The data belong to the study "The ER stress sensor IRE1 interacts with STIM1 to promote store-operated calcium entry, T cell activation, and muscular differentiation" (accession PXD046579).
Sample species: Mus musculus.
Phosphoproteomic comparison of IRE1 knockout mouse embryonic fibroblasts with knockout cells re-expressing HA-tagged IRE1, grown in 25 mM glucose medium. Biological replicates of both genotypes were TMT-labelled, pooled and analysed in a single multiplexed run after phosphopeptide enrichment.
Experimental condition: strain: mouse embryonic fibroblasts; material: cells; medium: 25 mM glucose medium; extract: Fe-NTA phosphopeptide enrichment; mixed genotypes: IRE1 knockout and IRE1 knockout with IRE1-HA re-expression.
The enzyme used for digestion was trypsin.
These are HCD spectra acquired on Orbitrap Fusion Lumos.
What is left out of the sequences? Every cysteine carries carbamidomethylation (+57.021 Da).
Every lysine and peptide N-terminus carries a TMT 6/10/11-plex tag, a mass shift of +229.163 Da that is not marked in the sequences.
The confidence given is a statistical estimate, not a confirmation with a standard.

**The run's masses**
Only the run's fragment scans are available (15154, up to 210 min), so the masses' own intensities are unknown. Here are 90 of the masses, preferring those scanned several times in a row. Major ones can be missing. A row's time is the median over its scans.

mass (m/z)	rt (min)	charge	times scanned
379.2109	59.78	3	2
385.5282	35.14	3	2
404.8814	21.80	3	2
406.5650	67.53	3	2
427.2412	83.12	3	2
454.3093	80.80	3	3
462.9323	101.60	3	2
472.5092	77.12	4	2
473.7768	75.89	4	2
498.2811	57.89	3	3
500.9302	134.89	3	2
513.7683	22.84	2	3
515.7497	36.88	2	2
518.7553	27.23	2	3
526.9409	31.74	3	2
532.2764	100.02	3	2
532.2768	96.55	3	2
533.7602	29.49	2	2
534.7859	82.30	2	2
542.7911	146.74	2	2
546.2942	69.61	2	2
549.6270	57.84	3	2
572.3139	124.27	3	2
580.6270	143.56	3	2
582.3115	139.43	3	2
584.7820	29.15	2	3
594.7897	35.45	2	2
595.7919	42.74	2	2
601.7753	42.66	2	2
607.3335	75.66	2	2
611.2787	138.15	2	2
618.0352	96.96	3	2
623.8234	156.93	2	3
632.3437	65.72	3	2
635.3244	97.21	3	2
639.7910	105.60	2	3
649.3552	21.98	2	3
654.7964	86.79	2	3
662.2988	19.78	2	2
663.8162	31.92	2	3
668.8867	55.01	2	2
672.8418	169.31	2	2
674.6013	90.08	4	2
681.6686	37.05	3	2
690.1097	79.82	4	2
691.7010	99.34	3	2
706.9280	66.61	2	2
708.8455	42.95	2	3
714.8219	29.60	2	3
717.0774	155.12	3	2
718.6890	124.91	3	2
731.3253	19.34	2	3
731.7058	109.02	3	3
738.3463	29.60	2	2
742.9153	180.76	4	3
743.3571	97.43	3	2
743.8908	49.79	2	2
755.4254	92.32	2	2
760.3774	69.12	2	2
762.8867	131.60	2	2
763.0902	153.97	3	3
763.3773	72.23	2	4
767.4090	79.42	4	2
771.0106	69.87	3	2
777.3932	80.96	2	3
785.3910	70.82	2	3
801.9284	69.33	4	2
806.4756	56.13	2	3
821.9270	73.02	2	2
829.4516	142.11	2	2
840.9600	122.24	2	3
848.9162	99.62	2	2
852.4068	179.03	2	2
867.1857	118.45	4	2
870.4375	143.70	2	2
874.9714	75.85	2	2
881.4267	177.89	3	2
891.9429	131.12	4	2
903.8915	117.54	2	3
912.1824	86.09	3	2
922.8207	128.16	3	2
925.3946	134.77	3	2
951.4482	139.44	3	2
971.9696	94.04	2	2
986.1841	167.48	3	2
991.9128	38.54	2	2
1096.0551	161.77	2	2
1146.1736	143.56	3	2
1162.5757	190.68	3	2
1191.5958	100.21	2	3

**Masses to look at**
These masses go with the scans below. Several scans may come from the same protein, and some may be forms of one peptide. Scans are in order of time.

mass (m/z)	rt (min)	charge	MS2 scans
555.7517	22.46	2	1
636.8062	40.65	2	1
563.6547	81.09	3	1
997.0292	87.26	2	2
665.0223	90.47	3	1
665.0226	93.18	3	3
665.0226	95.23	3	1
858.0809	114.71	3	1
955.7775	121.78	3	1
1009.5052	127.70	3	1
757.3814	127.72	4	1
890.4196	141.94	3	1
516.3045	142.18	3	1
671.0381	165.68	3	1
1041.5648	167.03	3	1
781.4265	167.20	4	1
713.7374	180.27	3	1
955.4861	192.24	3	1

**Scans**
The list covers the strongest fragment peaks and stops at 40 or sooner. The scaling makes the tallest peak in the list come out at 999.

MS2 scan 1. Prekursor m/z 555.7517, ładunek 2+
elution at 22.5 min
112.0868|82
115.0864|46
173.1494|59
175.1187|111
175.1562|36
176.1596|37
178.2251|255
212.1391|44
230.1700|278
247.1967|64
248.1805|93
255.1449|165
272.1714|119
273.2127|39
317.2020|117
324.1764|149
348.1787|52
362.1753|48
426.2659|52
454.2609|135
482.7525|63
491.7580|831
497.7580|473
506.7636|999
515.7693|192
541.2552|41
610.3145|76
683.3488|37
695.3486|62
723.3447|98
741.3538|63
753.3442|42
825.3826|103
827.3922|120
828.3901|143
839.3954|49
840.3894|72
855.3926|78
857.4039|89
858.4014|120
Top candidate: SHSS(+79.97)MPR [55%]; alternatively SHS(+79.97)SMPR [45%]
Source protein: Death-associated protein kinase 3 (Dapk3, O54784)
Fragments explained for the leading candidate:
506.7636,p-H3PO4++
230.1700,whole tag
255.1449,y(2)-NH3
454.2609,b(2)
272.1714,y(2)
317.2020,b(1)
175.1187,y(1)
112.0868,R-NH3 immonium
610.3145,b(4)-H3PO4
741.3538,b(5)-H3PO4
426.2659,a(2)

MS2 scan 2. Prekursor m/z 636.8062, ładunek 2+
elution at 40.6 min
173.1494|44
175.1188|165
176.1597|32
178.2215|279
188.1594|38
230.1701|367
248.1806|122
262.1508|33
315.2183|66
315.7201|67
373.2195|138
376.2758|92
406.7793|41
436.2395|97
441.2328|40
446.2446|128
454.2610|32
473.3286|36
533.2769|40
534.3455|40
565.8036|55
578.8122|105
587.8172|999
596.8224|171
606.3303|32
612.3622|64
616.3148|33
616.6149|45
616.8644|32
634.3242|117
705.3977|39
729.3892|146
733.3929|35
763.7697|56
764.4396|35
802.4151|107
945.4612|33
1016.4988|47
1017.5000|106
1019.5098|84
Top candidate: TDSTVS(+79.97)PTR [99%]
Source protein: Zinc finger protein 646 (Zfp646, Q6NV66)
Peaks accounted for:
587.8172,p-H3PO4++
230.1701,whole tag
175.1188,y(1)
729.3892,y(7)-H3PO4
373.2195,y(3)
446.2446,b(2)
634.3242,b(4)
802.4151,b(6)-H3PO4
533.2769,b(3)
705.3977,a(5)
733.3929,b(5)
616.3148,b(4)-H2O
606.3303,a(4)

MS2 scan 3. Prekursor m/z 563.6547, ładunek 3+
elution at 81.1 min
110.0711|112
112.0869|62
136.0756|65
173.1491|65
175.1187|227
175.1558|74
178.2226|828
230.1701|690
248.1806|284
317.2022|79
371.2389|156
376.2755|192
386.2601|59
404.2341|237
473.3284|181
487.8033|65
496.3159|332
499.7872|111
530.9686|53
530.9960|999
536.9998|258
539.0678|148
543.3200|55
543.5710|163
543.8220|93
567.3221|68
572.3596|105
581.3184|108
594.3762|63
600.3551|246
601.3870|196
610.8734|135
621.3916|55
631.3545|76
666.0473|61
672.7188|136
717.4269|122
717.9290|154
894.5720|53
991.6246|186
Top candidate: SSPVPPKS(+79.97)PVR [90%]
Source protein: Rho-related GTP-binding protein Rho6 (Rnd1, Q8BLR7)
Peaks accounted for:
530.9960,p-H3PO4+++
230.1701,whole tag
496.3159,y(7)-H3PO4++
600.3551,b(4)
404.2341,b(2)
175.1187,y(1)
991.6246,y(7)-H3PO4
371.2389,y(3)
610.8734,b(8)-H3PO4++
572.3596,a(4)
317.2022,b(1)
594.3762,y(9)-H3PO4++
112.0869,R-NH3 immonium
894.5720,y(6)-H3PO4

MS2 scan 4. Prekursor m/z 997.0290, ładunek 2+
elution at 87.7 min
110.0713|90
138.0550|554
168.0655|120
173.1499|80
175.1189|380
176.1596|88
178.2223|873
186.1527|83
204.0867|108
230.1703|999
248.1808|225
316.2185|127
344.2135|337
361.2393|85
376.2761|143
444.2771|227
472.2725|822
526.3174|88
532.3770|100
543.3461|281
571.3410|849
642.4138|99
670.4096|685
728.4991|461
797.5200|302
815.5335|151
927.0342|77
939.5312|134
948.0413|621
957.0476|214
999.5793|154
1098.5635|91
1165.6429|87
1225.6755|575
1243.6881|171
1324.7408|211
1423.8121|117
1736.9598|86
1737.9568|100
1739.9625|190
Top candidate: NQVVPESDS(+79.97)PVKR [98%]
Source protein: DNA ligase 1 (Lig1, P37913)
Peaks accounted for:
230.1703,whole tag
571.3410,b(3)
472.2725,b(2)
670.4096,b(4)
948.0413,p-H3PO4++
1225.6755,y(9)-H3PO4
728.4991,y(4)
175.1189,y(1)
344.2135,b(1)
797.5200,y(5)-H3PO4
543.3461,a(3)
444.2771,a(2)
1324.7408,y(10)-H3PO4
999.5793,y(7)-H3PO4
316.2185,a(1)
1423.8121,y(11)-H3PO4
532.3770,y(2)
642.4138,a(4)
1098.5635,b(8)

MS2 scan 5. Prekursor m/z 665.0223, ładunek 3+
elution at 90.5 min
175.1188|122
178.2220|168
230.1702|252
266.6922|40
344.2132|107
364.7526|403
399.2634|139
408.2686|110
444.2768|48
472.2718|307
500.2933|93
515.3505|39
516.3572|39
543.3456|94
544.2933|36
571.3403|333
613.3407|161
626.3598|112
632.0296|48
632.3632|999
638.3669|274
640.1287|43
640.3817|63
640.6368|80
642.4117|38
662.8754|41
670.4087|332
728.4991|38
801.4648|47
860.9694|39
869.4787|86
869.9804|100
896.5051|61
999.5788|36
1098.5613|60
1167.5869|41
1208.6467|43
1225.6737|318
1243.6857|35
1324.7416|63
Same neutral mass as scan 4, at another charge, but 3 min later. Recurring here: that scan's b(1), b(2), b(3), b(4), b(8), y(1) and y(4).
Top candidate: NQVVPESDS(+79.97)PVKR [95%]
Source protein: DNA ligase 1 (Lig1, P37913)
Peaks accounted for:
632.3632,p-H3PO4+++
364.7526,y(4)++
571.3403,b(3)
670.4087,b(4)
1225.6737,y(9)-H3PO4
472.2718,b(2)
230.1702,whole tag
613.3407,y(9)-H3PO4++
399.2634,y(5)-H3PO4++
175.1188,y(1)
344.2132,b(1)
543.3456,a(3)
500.2933,y(7)-H3PO4++
1324.7416,y(10)-H3PO4
896.5051,b(6)
1098.5613,b(8)
444.2768,a(2)
662.8754,y(10)-H3PO4++
1167.5869,b(9)-H3PO4
266.6922,y(2)++
515.3505,y(2)-NH3
642.4117,a(4)
728.4991,y(4)
999.5788,y(7)-H3PO4

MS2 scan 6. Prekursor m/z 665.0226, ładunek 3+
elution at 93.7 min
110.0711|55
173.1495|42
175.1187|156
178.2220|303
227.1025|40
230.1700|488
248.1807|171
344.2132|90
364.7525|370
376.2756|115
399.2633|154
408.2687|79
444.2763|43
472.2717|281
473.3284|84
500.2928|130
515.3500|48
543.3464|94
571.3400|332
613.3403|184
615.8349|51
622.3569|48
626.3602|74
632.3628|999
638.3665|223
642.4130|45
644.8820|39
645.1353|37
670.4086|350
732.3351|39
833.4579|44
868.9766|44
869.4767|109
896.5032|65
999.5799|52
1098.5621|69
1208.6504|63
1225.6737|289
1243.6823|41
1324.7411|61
The same precursor as scan 5, but 3 min later. Recurring here: that scan's b(1), b(2), b(3), b(4), b(6), b(8), y(1) and y(4)++.
Top candidate: NQVVPESDS(+79.97)PVKR [98%]
Source protein: DNA ligase 1 (Lig1, P37913)
Peaks accounted for:
632.3628,p-H3PO4+++
230.1700,whole tag
364.7525,y(4)++
670.4086,b(4)
571.3400,b(3)
1225.6737,y(9)-H3PO4
472.2717,b(2)
613.3403,y(9)-H3PO4++
175.1187,y(1)
399.2633,y(5)-H3PO4++
500.2928,y(7)-H3PO4++
543.3464,a(3)
344.2132,b(1)
1098.5621,b(8)
896.5032,b(6)
1324.7411,y(10)-H3PO4
999.5799,y(7)-H3PO4
515.3500,y(2)-NH3
642.4130,a(4)
444.2763,a(2)
227.1025,internal PE

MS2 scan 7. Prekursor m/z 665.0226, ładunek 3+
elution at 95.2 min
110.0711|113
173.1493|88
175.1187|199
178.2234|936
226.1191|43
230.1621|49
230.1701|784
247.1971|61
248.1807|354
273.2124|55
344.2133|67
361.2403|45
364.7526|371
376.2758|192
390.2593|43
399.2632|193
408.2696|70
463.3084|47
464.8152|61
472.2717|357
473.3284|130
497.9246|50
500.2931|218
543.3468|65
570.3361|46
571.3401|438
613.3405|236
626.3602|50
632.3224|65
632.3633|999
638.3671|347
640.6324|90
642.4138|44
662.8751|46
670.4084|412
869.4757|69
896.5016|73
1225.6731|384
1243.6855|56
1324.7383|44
Same precursor as scan 6, but 2 min later. Shared peaks include that scan's b(1), b(2), b(3), b(4), b(6), y(1) and y(4)++.
Top candidate: NQVVPESDS(+79.97)PVKR [95%]
Source protein: DNA ligase 1 (Lig1, P37913)
Peaks accounted for:
632.3633,p-H3PO4+++
230.1701,whole tag
571.3401,b(3)
670.4084,b(4)
1225.6731,y(9)-H3PO4
364.7526,y(4)++
472.2717,b(2)
613.3405,y(9)-H3PO4++
500.2931,y(7)-H3PO4++
175.1187,y(1)
399.2632,y(5)-H3PO4++
896.5016,b(6)
344.2133,b(1)
543.3468,a(3)
662.8751,y(10)-H3PO4++
1324.7383,y(10)-H3PO4
642.4138,a(4)

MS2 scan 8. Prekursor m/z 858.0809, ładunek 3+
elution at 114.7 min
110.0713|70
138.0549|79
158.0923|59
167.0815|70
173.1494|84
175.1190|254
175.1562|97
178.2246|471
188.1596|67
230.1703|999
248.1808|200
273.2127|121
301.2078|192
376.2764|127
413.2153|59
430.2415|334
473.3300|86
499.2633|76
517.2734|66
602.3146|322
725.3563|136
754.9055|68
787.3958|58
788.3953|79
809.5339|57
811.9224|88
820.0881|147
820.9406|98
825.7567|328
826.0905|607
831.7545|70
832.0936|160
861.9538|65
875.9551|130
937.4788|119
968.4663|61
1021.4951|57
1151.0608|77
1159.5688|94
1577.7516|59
Top candidate: AWDGQSFKENQPES(+79.97)PSAR [90%]
Source protein: Ribosomal biogenesis protein LAS1L (Las1l, A2BE28)
Peaks accounted for:
230.1703,whole tag
430.2415,y(4)
602.3146,b(3)
175.1190,y(1)
301.2078,b(1)
725.3563,y(7)-H3PO4
273.2127,a(1)
499.2633,y(5)-H3PO4
413.2153,y(4)-NH3
158.0923,y(1)-NH3
787.3958,b(5)
1021.4951,b(7)

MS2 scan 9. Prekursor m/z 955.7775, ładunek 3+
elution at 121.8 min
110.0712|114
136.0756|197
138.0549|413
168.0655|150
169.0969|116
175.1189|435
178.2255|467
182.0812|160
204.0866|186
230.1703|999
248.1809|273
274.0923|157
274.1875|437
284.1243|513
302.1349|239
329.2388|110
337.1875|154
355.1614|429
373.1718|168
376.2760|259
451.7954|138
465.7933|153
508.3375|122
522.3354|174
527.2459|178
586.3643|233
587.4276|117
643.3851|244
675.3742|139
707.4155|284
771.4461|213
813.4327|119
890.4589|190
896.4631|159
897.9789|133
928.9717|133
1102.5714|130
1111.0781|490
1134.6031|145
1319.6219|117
Top candidate: KQSQIQNQQSSDLDS(+79.97)DVEDY [30%]; alternatively KQSQIQNQQSS(+79.97)DLDSDVEDY [20%]; alternatively KQSQIQNQQSSDLDSDVEDY(+79.97) [20%]; alternatively KQSQIQNQQS(+79.97)SDLDSDVEDY [15%]
Source protein: DNA ligase 1 (Lig1, P37913)
Fragments explained for the leading candidate:
230.1703,whole tag
707.4155,b(8)++
643.3851,b(7)++
586.3643,b(6)++
771.4461,b(9)++
136.0756,Y immonium
522.3354,b(5)++
182.0812,y(1)
465.7933,b(4)++
587.4276,b(1)

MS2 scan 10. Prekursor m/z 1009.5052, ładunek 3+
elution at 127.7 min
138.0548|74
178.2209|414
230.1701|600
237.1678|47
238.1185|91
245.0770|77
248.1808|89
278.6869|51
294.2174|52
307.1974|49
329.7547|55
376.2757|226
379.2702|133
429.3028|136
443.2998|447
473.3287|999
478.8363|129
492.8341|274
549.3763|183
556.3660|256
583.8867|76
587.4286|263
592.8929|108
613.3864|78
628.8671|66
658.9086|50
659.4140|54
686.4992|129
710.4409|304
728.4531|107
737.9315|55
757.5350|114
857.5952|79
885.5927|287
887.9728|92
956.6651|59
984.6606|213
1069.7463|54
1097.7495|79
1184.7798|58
Top candidate: KVAQVLSCEGEDEDEAPGT(+79.97)PK [99%]
Source protein: DNA ligase 1 (Lig1, P37913)
Peaks accounted for:
473.3287,y(2)
230.1701,whole tag
443.2998,b(4)++
710.4409,y(5)-H3PO4
885.5927,b(4)
492.8341,b(5)++
587.4286,b(1)
556.3660,y(3)-H3PO4
376.2757,y(1)
984.6606,b(5)
549.3763,b(6)++
379.2702,b(3)++
686.4992,b(2)
757.5350,b(3)
592.8929,b(7)++
887.9728,b(12)++
857.5952,a(4)
1097.7495,b(6)
613.3864,y(4)-H3PO4
245.0770,internal ED
583.8867,b(7)-H2O++
956.6651,a(5)
1184.7798,b(7)
1069.7463,a(6)
294.2174,b(1)++
278.6869,y(3)-H3PO4++
307.1974,y(4)-H3PO4++
237.1678,y(2)++

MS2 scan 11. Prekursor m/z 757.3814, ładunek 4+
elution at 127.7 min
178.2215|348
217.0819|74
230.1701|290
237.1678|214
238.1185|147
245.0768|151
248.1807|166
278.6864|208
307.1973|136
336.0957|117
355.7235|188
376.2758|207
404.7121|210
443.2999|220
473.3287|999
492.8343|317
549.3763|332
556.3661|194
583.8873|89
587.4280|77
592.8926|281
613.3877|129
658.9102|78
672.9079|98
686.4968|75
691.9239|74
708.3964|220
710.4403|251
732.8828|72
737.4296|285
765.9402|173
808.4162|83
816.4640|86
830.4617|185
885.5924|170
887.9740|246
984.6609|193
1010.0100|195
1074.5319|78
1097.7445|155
The same neutral mass as scan 10, at another charge and at about the same time. Shared peaks include scan 10's b(5)++, b(6), b(6)++, b(7)++, b(12)++, y(1), y(2) and y(2)++.
Top candidate: KVAQVLSCEGEDEDEAPGT(+79.97)PK [99%]
Source protein: DNA ligase 1 (Lig1, P37913)
Peaks accounted for:
473.3287,y(2)
549.3763,b(6)++
492.8343,b(5)++
230.1701,whole tag
737.4296,b(9)++
592.8926,b(7)++
710.4403,y(5)-H3PO4
887.9740,b(12)++
443.2999,b(4)++
237.1678,y(2)++
404.7121,y(5)++
278.6864,y(3)-H3PO4++
376.2758,y(1)
1010.0100,b(14)++
556.3661,y(3)-H3PO4
984.6609,b(5)
355.7235,y(5)-H3PO4++
830.4617,b(11)++
765.9402,b(10)++
885.5924,b(4)
1097.7445,b(6)
245.0768,internal ED
307.1973,y(4)-H3PO4++
613.3877,y(4)-H3PO4
336.0957,internal PGT(+79.97)
672.9079,b(8)++
583.8873,b(7)-H2O++
808.4162,y(5)
1074.5319,b(15)++
587.4280,b(1)
686.4968,b(2)
217.0819,internal ED-CO
732.8828,p-H3PO4++++

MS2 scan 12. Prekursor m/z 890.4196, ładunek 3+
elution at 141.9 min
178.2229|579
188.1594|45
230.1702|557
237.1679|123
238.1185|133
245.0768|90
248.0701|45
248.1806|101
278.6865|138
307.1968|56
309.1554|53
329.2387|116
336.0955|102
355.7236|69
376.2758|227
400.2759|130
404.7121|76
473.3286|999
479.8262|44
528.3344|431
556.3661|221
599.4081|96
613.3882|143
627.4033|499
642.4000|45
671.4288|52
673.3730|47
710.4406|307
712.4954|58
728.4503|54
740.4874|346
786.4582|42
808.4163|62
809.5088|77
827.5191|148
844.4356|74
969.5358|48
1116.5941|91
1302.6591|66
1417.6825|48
Against scan 10, this peptide measures about 357.26 Da lighter. Shared peaks include scan 10's y(1), y(2) and y(2)++. Moved by the same mass: that scan's b(2) to 329.2387 (b(1) here), b(3) to 400.2759 (b(2) here), b(4) to 528.3344 (b(3) here), b(5) to 627.4033 (b(4) here), b(6) to 740.4874 (b(5) here).
Top candidate: VAQVLSCEGEDEDEAPGT(+79.97)PK [99%]
Source protein: DNA ligase 1 (Lig1, P37913)
Peaks accounted for:
473.3286,y(2)
230.1702,whole tag
627.4033,b(4)
528.3344,b(3)
740.4874,b(5)
710.4406,y(5)-H3PO4
376.2758,y(1)
556.3661,y(3)-H3PO4
827.5191,b(6)
613.3882,y(4)-H3PO4
278.6865,y(3)-H3PO4++
400.2759,b(2)
237.1679,y(2)++
329.2387,b(1)
336.0955,internal PGT(+79.97)
599.4081,a(4)
1116.5941,b(8)
245.0768,internal ED
809.5088,b(6)-H2O
404.7121,y(5)++
355.7236,y(5)-H3PO4++
1302.6591,b(10)
808.4163,y(5)
712.4954,a(5)
307.1968,y(4)-H3PO4++
969.5358,b(7)-H2O
1417.6825,b(11)
248.0701,internal SC

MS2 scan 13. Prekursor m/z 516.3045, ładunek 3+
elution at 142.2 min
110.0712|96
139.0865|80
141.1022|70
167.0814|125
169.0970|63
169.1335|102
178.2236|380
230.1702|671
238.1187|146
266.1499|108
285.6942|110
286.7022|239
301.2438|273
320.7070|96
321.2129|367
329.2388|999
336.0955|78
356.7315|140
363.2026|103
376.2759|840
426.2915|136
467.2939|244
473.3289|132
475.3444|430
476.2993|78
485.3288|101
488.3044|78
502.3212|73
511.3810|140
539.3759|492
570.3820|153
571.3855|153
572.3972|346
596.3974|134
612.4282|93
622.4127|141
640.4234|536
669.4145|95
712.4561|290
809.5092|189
Top candidate: VPITPAS(+79.97)PVK [99%]
Source protein: Protein Jade-1 (Jade1, Q6ZPI0)
Peaks accounted for:
329.2388,b(1)
376.2759,y(1)
230.1702,whole tag
640.4234,b(4)
539.3759,b(3)
475.3444,y(2)
321.2129,y(4)-H3PO4++
572.3972,y(3)
712.4561,y(5)-H3PO4
301.2438,a(1)
286.7022,y(3)++
809.5092,y(6)-H3PO4
622.4127,b(4)-H2O
356.7315,y(5)-H3PO4++
511.3810,a(3)
426.2915,b(2)
612.4282,a(4)
336.0955,internal PAS(+79.97)
141.1022,internal PA-CO
169.0970,internal PA

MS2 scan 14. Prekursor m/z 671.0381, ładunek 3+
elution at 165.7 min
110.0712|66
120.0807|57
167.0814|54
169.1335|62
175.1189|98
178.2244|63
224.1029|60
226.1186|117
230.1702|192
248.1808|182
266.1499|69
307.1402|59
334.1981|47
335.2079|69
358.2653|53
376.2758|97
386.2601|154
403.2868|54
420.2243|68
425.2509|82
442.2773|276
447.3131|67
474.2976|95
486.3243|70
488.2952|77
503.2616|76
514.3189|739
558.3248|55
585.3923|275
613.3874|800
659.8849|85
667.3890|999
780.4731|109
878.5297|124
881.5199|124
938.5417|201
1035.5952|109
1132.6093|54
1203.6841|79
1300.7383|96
Top candidate: GVQVPVS(+79.97)PGTIPQPVAR [99%]
Source protein: Protein Jade-1 (Jade1, Q6ZPI0)
Peaks accounted for:
667.3890,y(6)
613.3874,b(4)
514.3189,b(3)
442.2773,y(4)
585.3923,a(4)
938.5417,y(9)
230.1702,whole tag
386.2601,b(2)
881.5199,y(8)
878.5297,b(7)-H3PO4
226.1186,internal PQ
780.4731,y(7)
1035.5952,y(10)
175.1189,y(1)
1300.7383,y(13)-H3PO4
425.2509,y(4)-NH3
1203.6841,y(12)-H3PO4
486.3243,a(3)
358.2653,a(2)
334.1981,y(6)++

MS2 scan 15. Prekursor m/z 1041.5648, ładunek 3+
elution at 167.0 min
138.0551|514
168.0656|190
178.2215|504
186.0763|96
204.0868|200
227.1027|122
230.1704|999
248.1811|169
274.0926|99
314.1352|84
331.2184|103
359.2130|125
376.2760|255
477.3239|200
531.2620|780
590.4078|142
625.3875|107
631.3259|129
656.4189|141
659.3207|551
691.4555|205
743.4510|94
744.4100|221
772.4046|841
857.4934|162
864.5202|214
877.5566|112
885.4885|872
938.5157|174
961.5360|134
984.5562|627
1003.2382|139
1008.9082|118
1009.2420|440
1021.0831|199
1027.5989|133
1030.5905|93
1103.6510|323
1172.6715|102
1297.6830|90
Top candidate: EGDQLIVPSEPTKS(+79.97)PESVTLTK [95%]; alternatively EGDQLIVPSEPT(+79.97)KSPESVTLTK [5%]
Source protein: DNA ligase 1 (Lig1, P37913)
Fragments explained for the leading candidate:
230.1704,whole tag
885.4885,b(6)
772.4046,b(5)
531.2620,b(3)
984.5562,b(7)
659.3207,b(4)
1103.6510,y(8)
376.2760,y(1)
744.4100,a(5)
864.5202,y(12)-H3PO4++
691.4555,y(4)
477.3239,y(2)
1021.0831,y(15)-H3PO4++
857.4934,a(6)
590.4078,y(3)
961.5360,b(14)-H3PO4++
631.3259,a(4)
359.2130,b(1)
227.1027,internal EP
1008.9082,p-H3PO4+++
877.5566,y(6)
331.2184,a(1)
1172.6715,y(9)-H3PO4
1297.6830,b(10)
314.1352,internal PSE

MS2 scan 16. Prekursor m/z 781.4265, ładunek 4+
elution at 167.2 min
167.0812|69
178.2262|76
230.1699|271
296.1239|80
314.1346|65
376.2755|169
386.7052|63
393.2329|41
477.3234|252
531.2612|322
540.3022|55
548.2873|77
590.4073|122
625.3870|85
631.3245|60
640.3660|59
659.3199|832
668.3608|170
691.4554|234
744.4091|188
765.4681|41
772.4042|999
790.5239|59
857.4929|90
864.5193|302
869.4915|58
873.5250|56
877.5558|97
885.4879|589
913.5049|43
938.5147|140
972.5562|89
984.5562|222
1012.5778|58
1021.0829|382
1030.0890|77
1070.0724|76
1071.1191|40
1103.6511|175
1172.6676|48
The same neutral mass as scan 15, at another charge and at about the same time. The peaks in common include that scan's b(6), b(7), y(1), y(2), y(3), y(4), y(6) and y(8).
Top candidate: EGDQLIVPSEPTKS(+79.97)PESVTLTK [98%]
Source protein: DNA ligase 1 (Lig1, P37913)
Peaks accounted for:
772.4042,b(5)
659.3199,b(4)
885.4879,b(6)
1021.0829,y(15)-H3PO4++
531.2612,b(3)
864.5193,y(12)-H3PO4++
230.1699,whole tag
477.3234,y(2)
691.4554,y(4)
984.5562,b(7)
744.4091,a(5)
1103.6511,y(8)
376.2755,y(1)
590.4073,y(3)
877.5558,y(6)
857.4929,a(6)
972.5562,y(14)-H3PO4++
296.1239,internal PSE-H2O
1070.0724,y(15)++
314.1346,internal PSE
631.3245,a(4)
790.5239,y(5)
869.4915,internal PSEPTK
1172.6676,y(9)-H3PO4
913.5049,y(12)++
765.4681,y(10)-H3PO4++

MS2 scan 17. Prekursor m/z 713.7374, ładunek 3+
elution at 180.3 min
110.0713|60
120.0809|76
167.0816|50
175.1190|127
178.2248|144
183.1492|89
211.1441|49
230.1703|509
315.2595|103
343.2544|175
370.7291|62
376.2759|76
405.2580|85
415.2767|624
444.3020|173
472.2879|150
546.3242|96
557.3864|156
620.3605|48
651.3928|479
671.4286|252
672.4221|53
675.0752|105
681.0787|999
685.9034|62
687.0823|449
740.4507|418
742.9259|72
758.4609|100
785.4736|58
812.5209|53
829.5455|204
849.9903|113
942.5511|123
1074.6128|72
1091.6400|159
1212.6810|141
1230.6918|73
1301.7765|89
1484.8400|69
Top candidate: LTLNS(+79.97)PIFDKPLSR [99%]
Source protein: Cyclin-dependent kinase 16 (Cdk16, Q04735)
Peaks accounted for:
681.0787,p-H3PO4+++
415.2767,y(5)++
230.1703,whole tag
651.3928,y(9)++
740.4507,b(5)-H3PO4
671.4286,b(4)
829.5455,y(5)
343.2544,b(1)
444.3020,b(2)
1091.6400,y(7)
557.3864,b(3)
472.2879,y(4)
1212.6810,b(9)-H3PO4
175.1190,y(1)
849.9903,y(13)-H3PO4++
315.2595,a(1)
546.3242,y(7)++
1301.7765,y(9)
183.1492,internal PI-CO
120.0809,F immonium
1074.6128,y(7)-NH3
742.9259,y(11)-H3PO4++
1484.8400,y(11)-H3PO4
685.9034,y(10)-H3PO4++
785.4736,b(10)-H3PO4++
812.5209,y(5)-NH3
211.1441,internal PI
620.3605,internal FDK

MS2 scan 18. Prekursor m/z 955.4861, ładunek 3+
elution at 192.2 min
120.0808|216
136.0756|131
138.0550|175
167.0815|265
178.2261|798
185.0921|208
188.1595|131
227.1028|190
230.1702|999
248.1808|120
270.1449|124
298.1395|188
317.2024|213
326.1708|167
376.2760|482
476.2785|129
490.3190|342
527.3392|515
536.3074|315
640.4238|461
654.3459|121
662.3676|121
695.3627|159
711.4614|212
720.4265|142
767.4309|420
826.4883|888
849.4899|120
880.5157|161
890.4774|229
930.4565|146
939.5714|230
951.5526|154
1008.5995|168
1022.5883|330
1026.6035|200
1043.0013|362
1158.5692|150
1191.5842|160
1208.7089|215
Top candidate: YGGFLLAAYDEESEELQAICK [90%]
Source protein: DNA ligase 1 (Lig1, P37913)
Peaks accounted for:
230.1702,whole tag
376.2760,y(1)
767.4309,b(5)
1022.5883,b(8)
536.3074,y(2)
120.0808,F immonium
880.5157,b(6)
951.5526,b(7)
720.4265,y(4)
136.0756,Y immonium
654.3459,b(4)

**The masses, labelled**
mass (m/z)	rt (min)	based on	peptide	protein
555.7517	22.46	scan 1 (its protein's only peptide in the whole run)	SHSS(+79.97)MPR (site uncertain)	Dapk3 (rests on one peptide)
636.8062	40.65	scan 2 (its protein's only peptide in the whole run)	TDSTVS(+79.97)PTR	Zfp646 (rests on one peptide)
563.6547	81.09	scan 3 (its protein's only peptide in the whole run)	SSPVPPKS(+79.97)PVR	Rnd1 (rests on one peptide)
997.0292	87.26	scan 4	NQVVPESDS(+79.97)PVKR	Lig1
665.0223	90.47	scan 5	NQVVPESDS(+79.97)PVKR	Lig1
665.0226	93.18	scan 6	NQVVPESDS(+79.97)PVKR	Lig1
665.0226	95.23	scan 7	NQVVPESDS(+79.97)PVKR	Lig1
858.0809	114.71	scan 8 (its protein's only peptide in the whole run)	AWDGQSFKENQPES(+79.97)PSAR	Las1l (rests on one peptide)
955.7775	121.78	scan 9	KQSQIQNQQSSDLDS(+79.97)DVEDY (site uncertain)	Lig1
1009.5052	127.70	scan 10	KVAQVLSCEGEDEDEAPGT(+79.97)PK	Lig1
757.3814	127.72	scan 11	KVAQVLSCEGEDEDEAPGT(+79.97)PK	Lig1
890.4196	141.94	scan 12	VAQVLSCEGEDEDEAPGT(+79.97)PK	Lig1
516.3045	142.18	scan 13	VPITPAS(+79.97)PVK	Jade1
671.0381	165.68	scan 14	GVQVPVS(+79.97)PGTIPQPVAR	Jade1
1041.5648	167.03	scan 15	EGDQLIVPSEPTKS(+79.97)PESVTLTK (site uncertain)	Lig1
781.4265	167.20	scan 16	EGDQLIVPSEPTKS(+79.97)PESVTLTK	Lig1
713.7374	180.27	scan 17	LTLNS(+79.97)PIFDKPLSR	Cdk16
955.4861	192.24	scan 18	YGGFLLAAYDEESEELQAICK	Lig1

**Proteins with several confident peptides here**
- Scans 4, 5, 6, 7, 9, 10, 11, 12, 15, 16 and 18: 6 peptides of DNA ligase 1 (Lig1, P37913). These scans cover residues 43-55, 59-79, 175-196, 773-793 and 897-916 of its 916 residues.
- Scans 13 and 14: 2 peptides of Protein Jade-1 (Jade1, Q6ZPI0). These scans cover residues 84-100 and 729-738 of its 834 residues.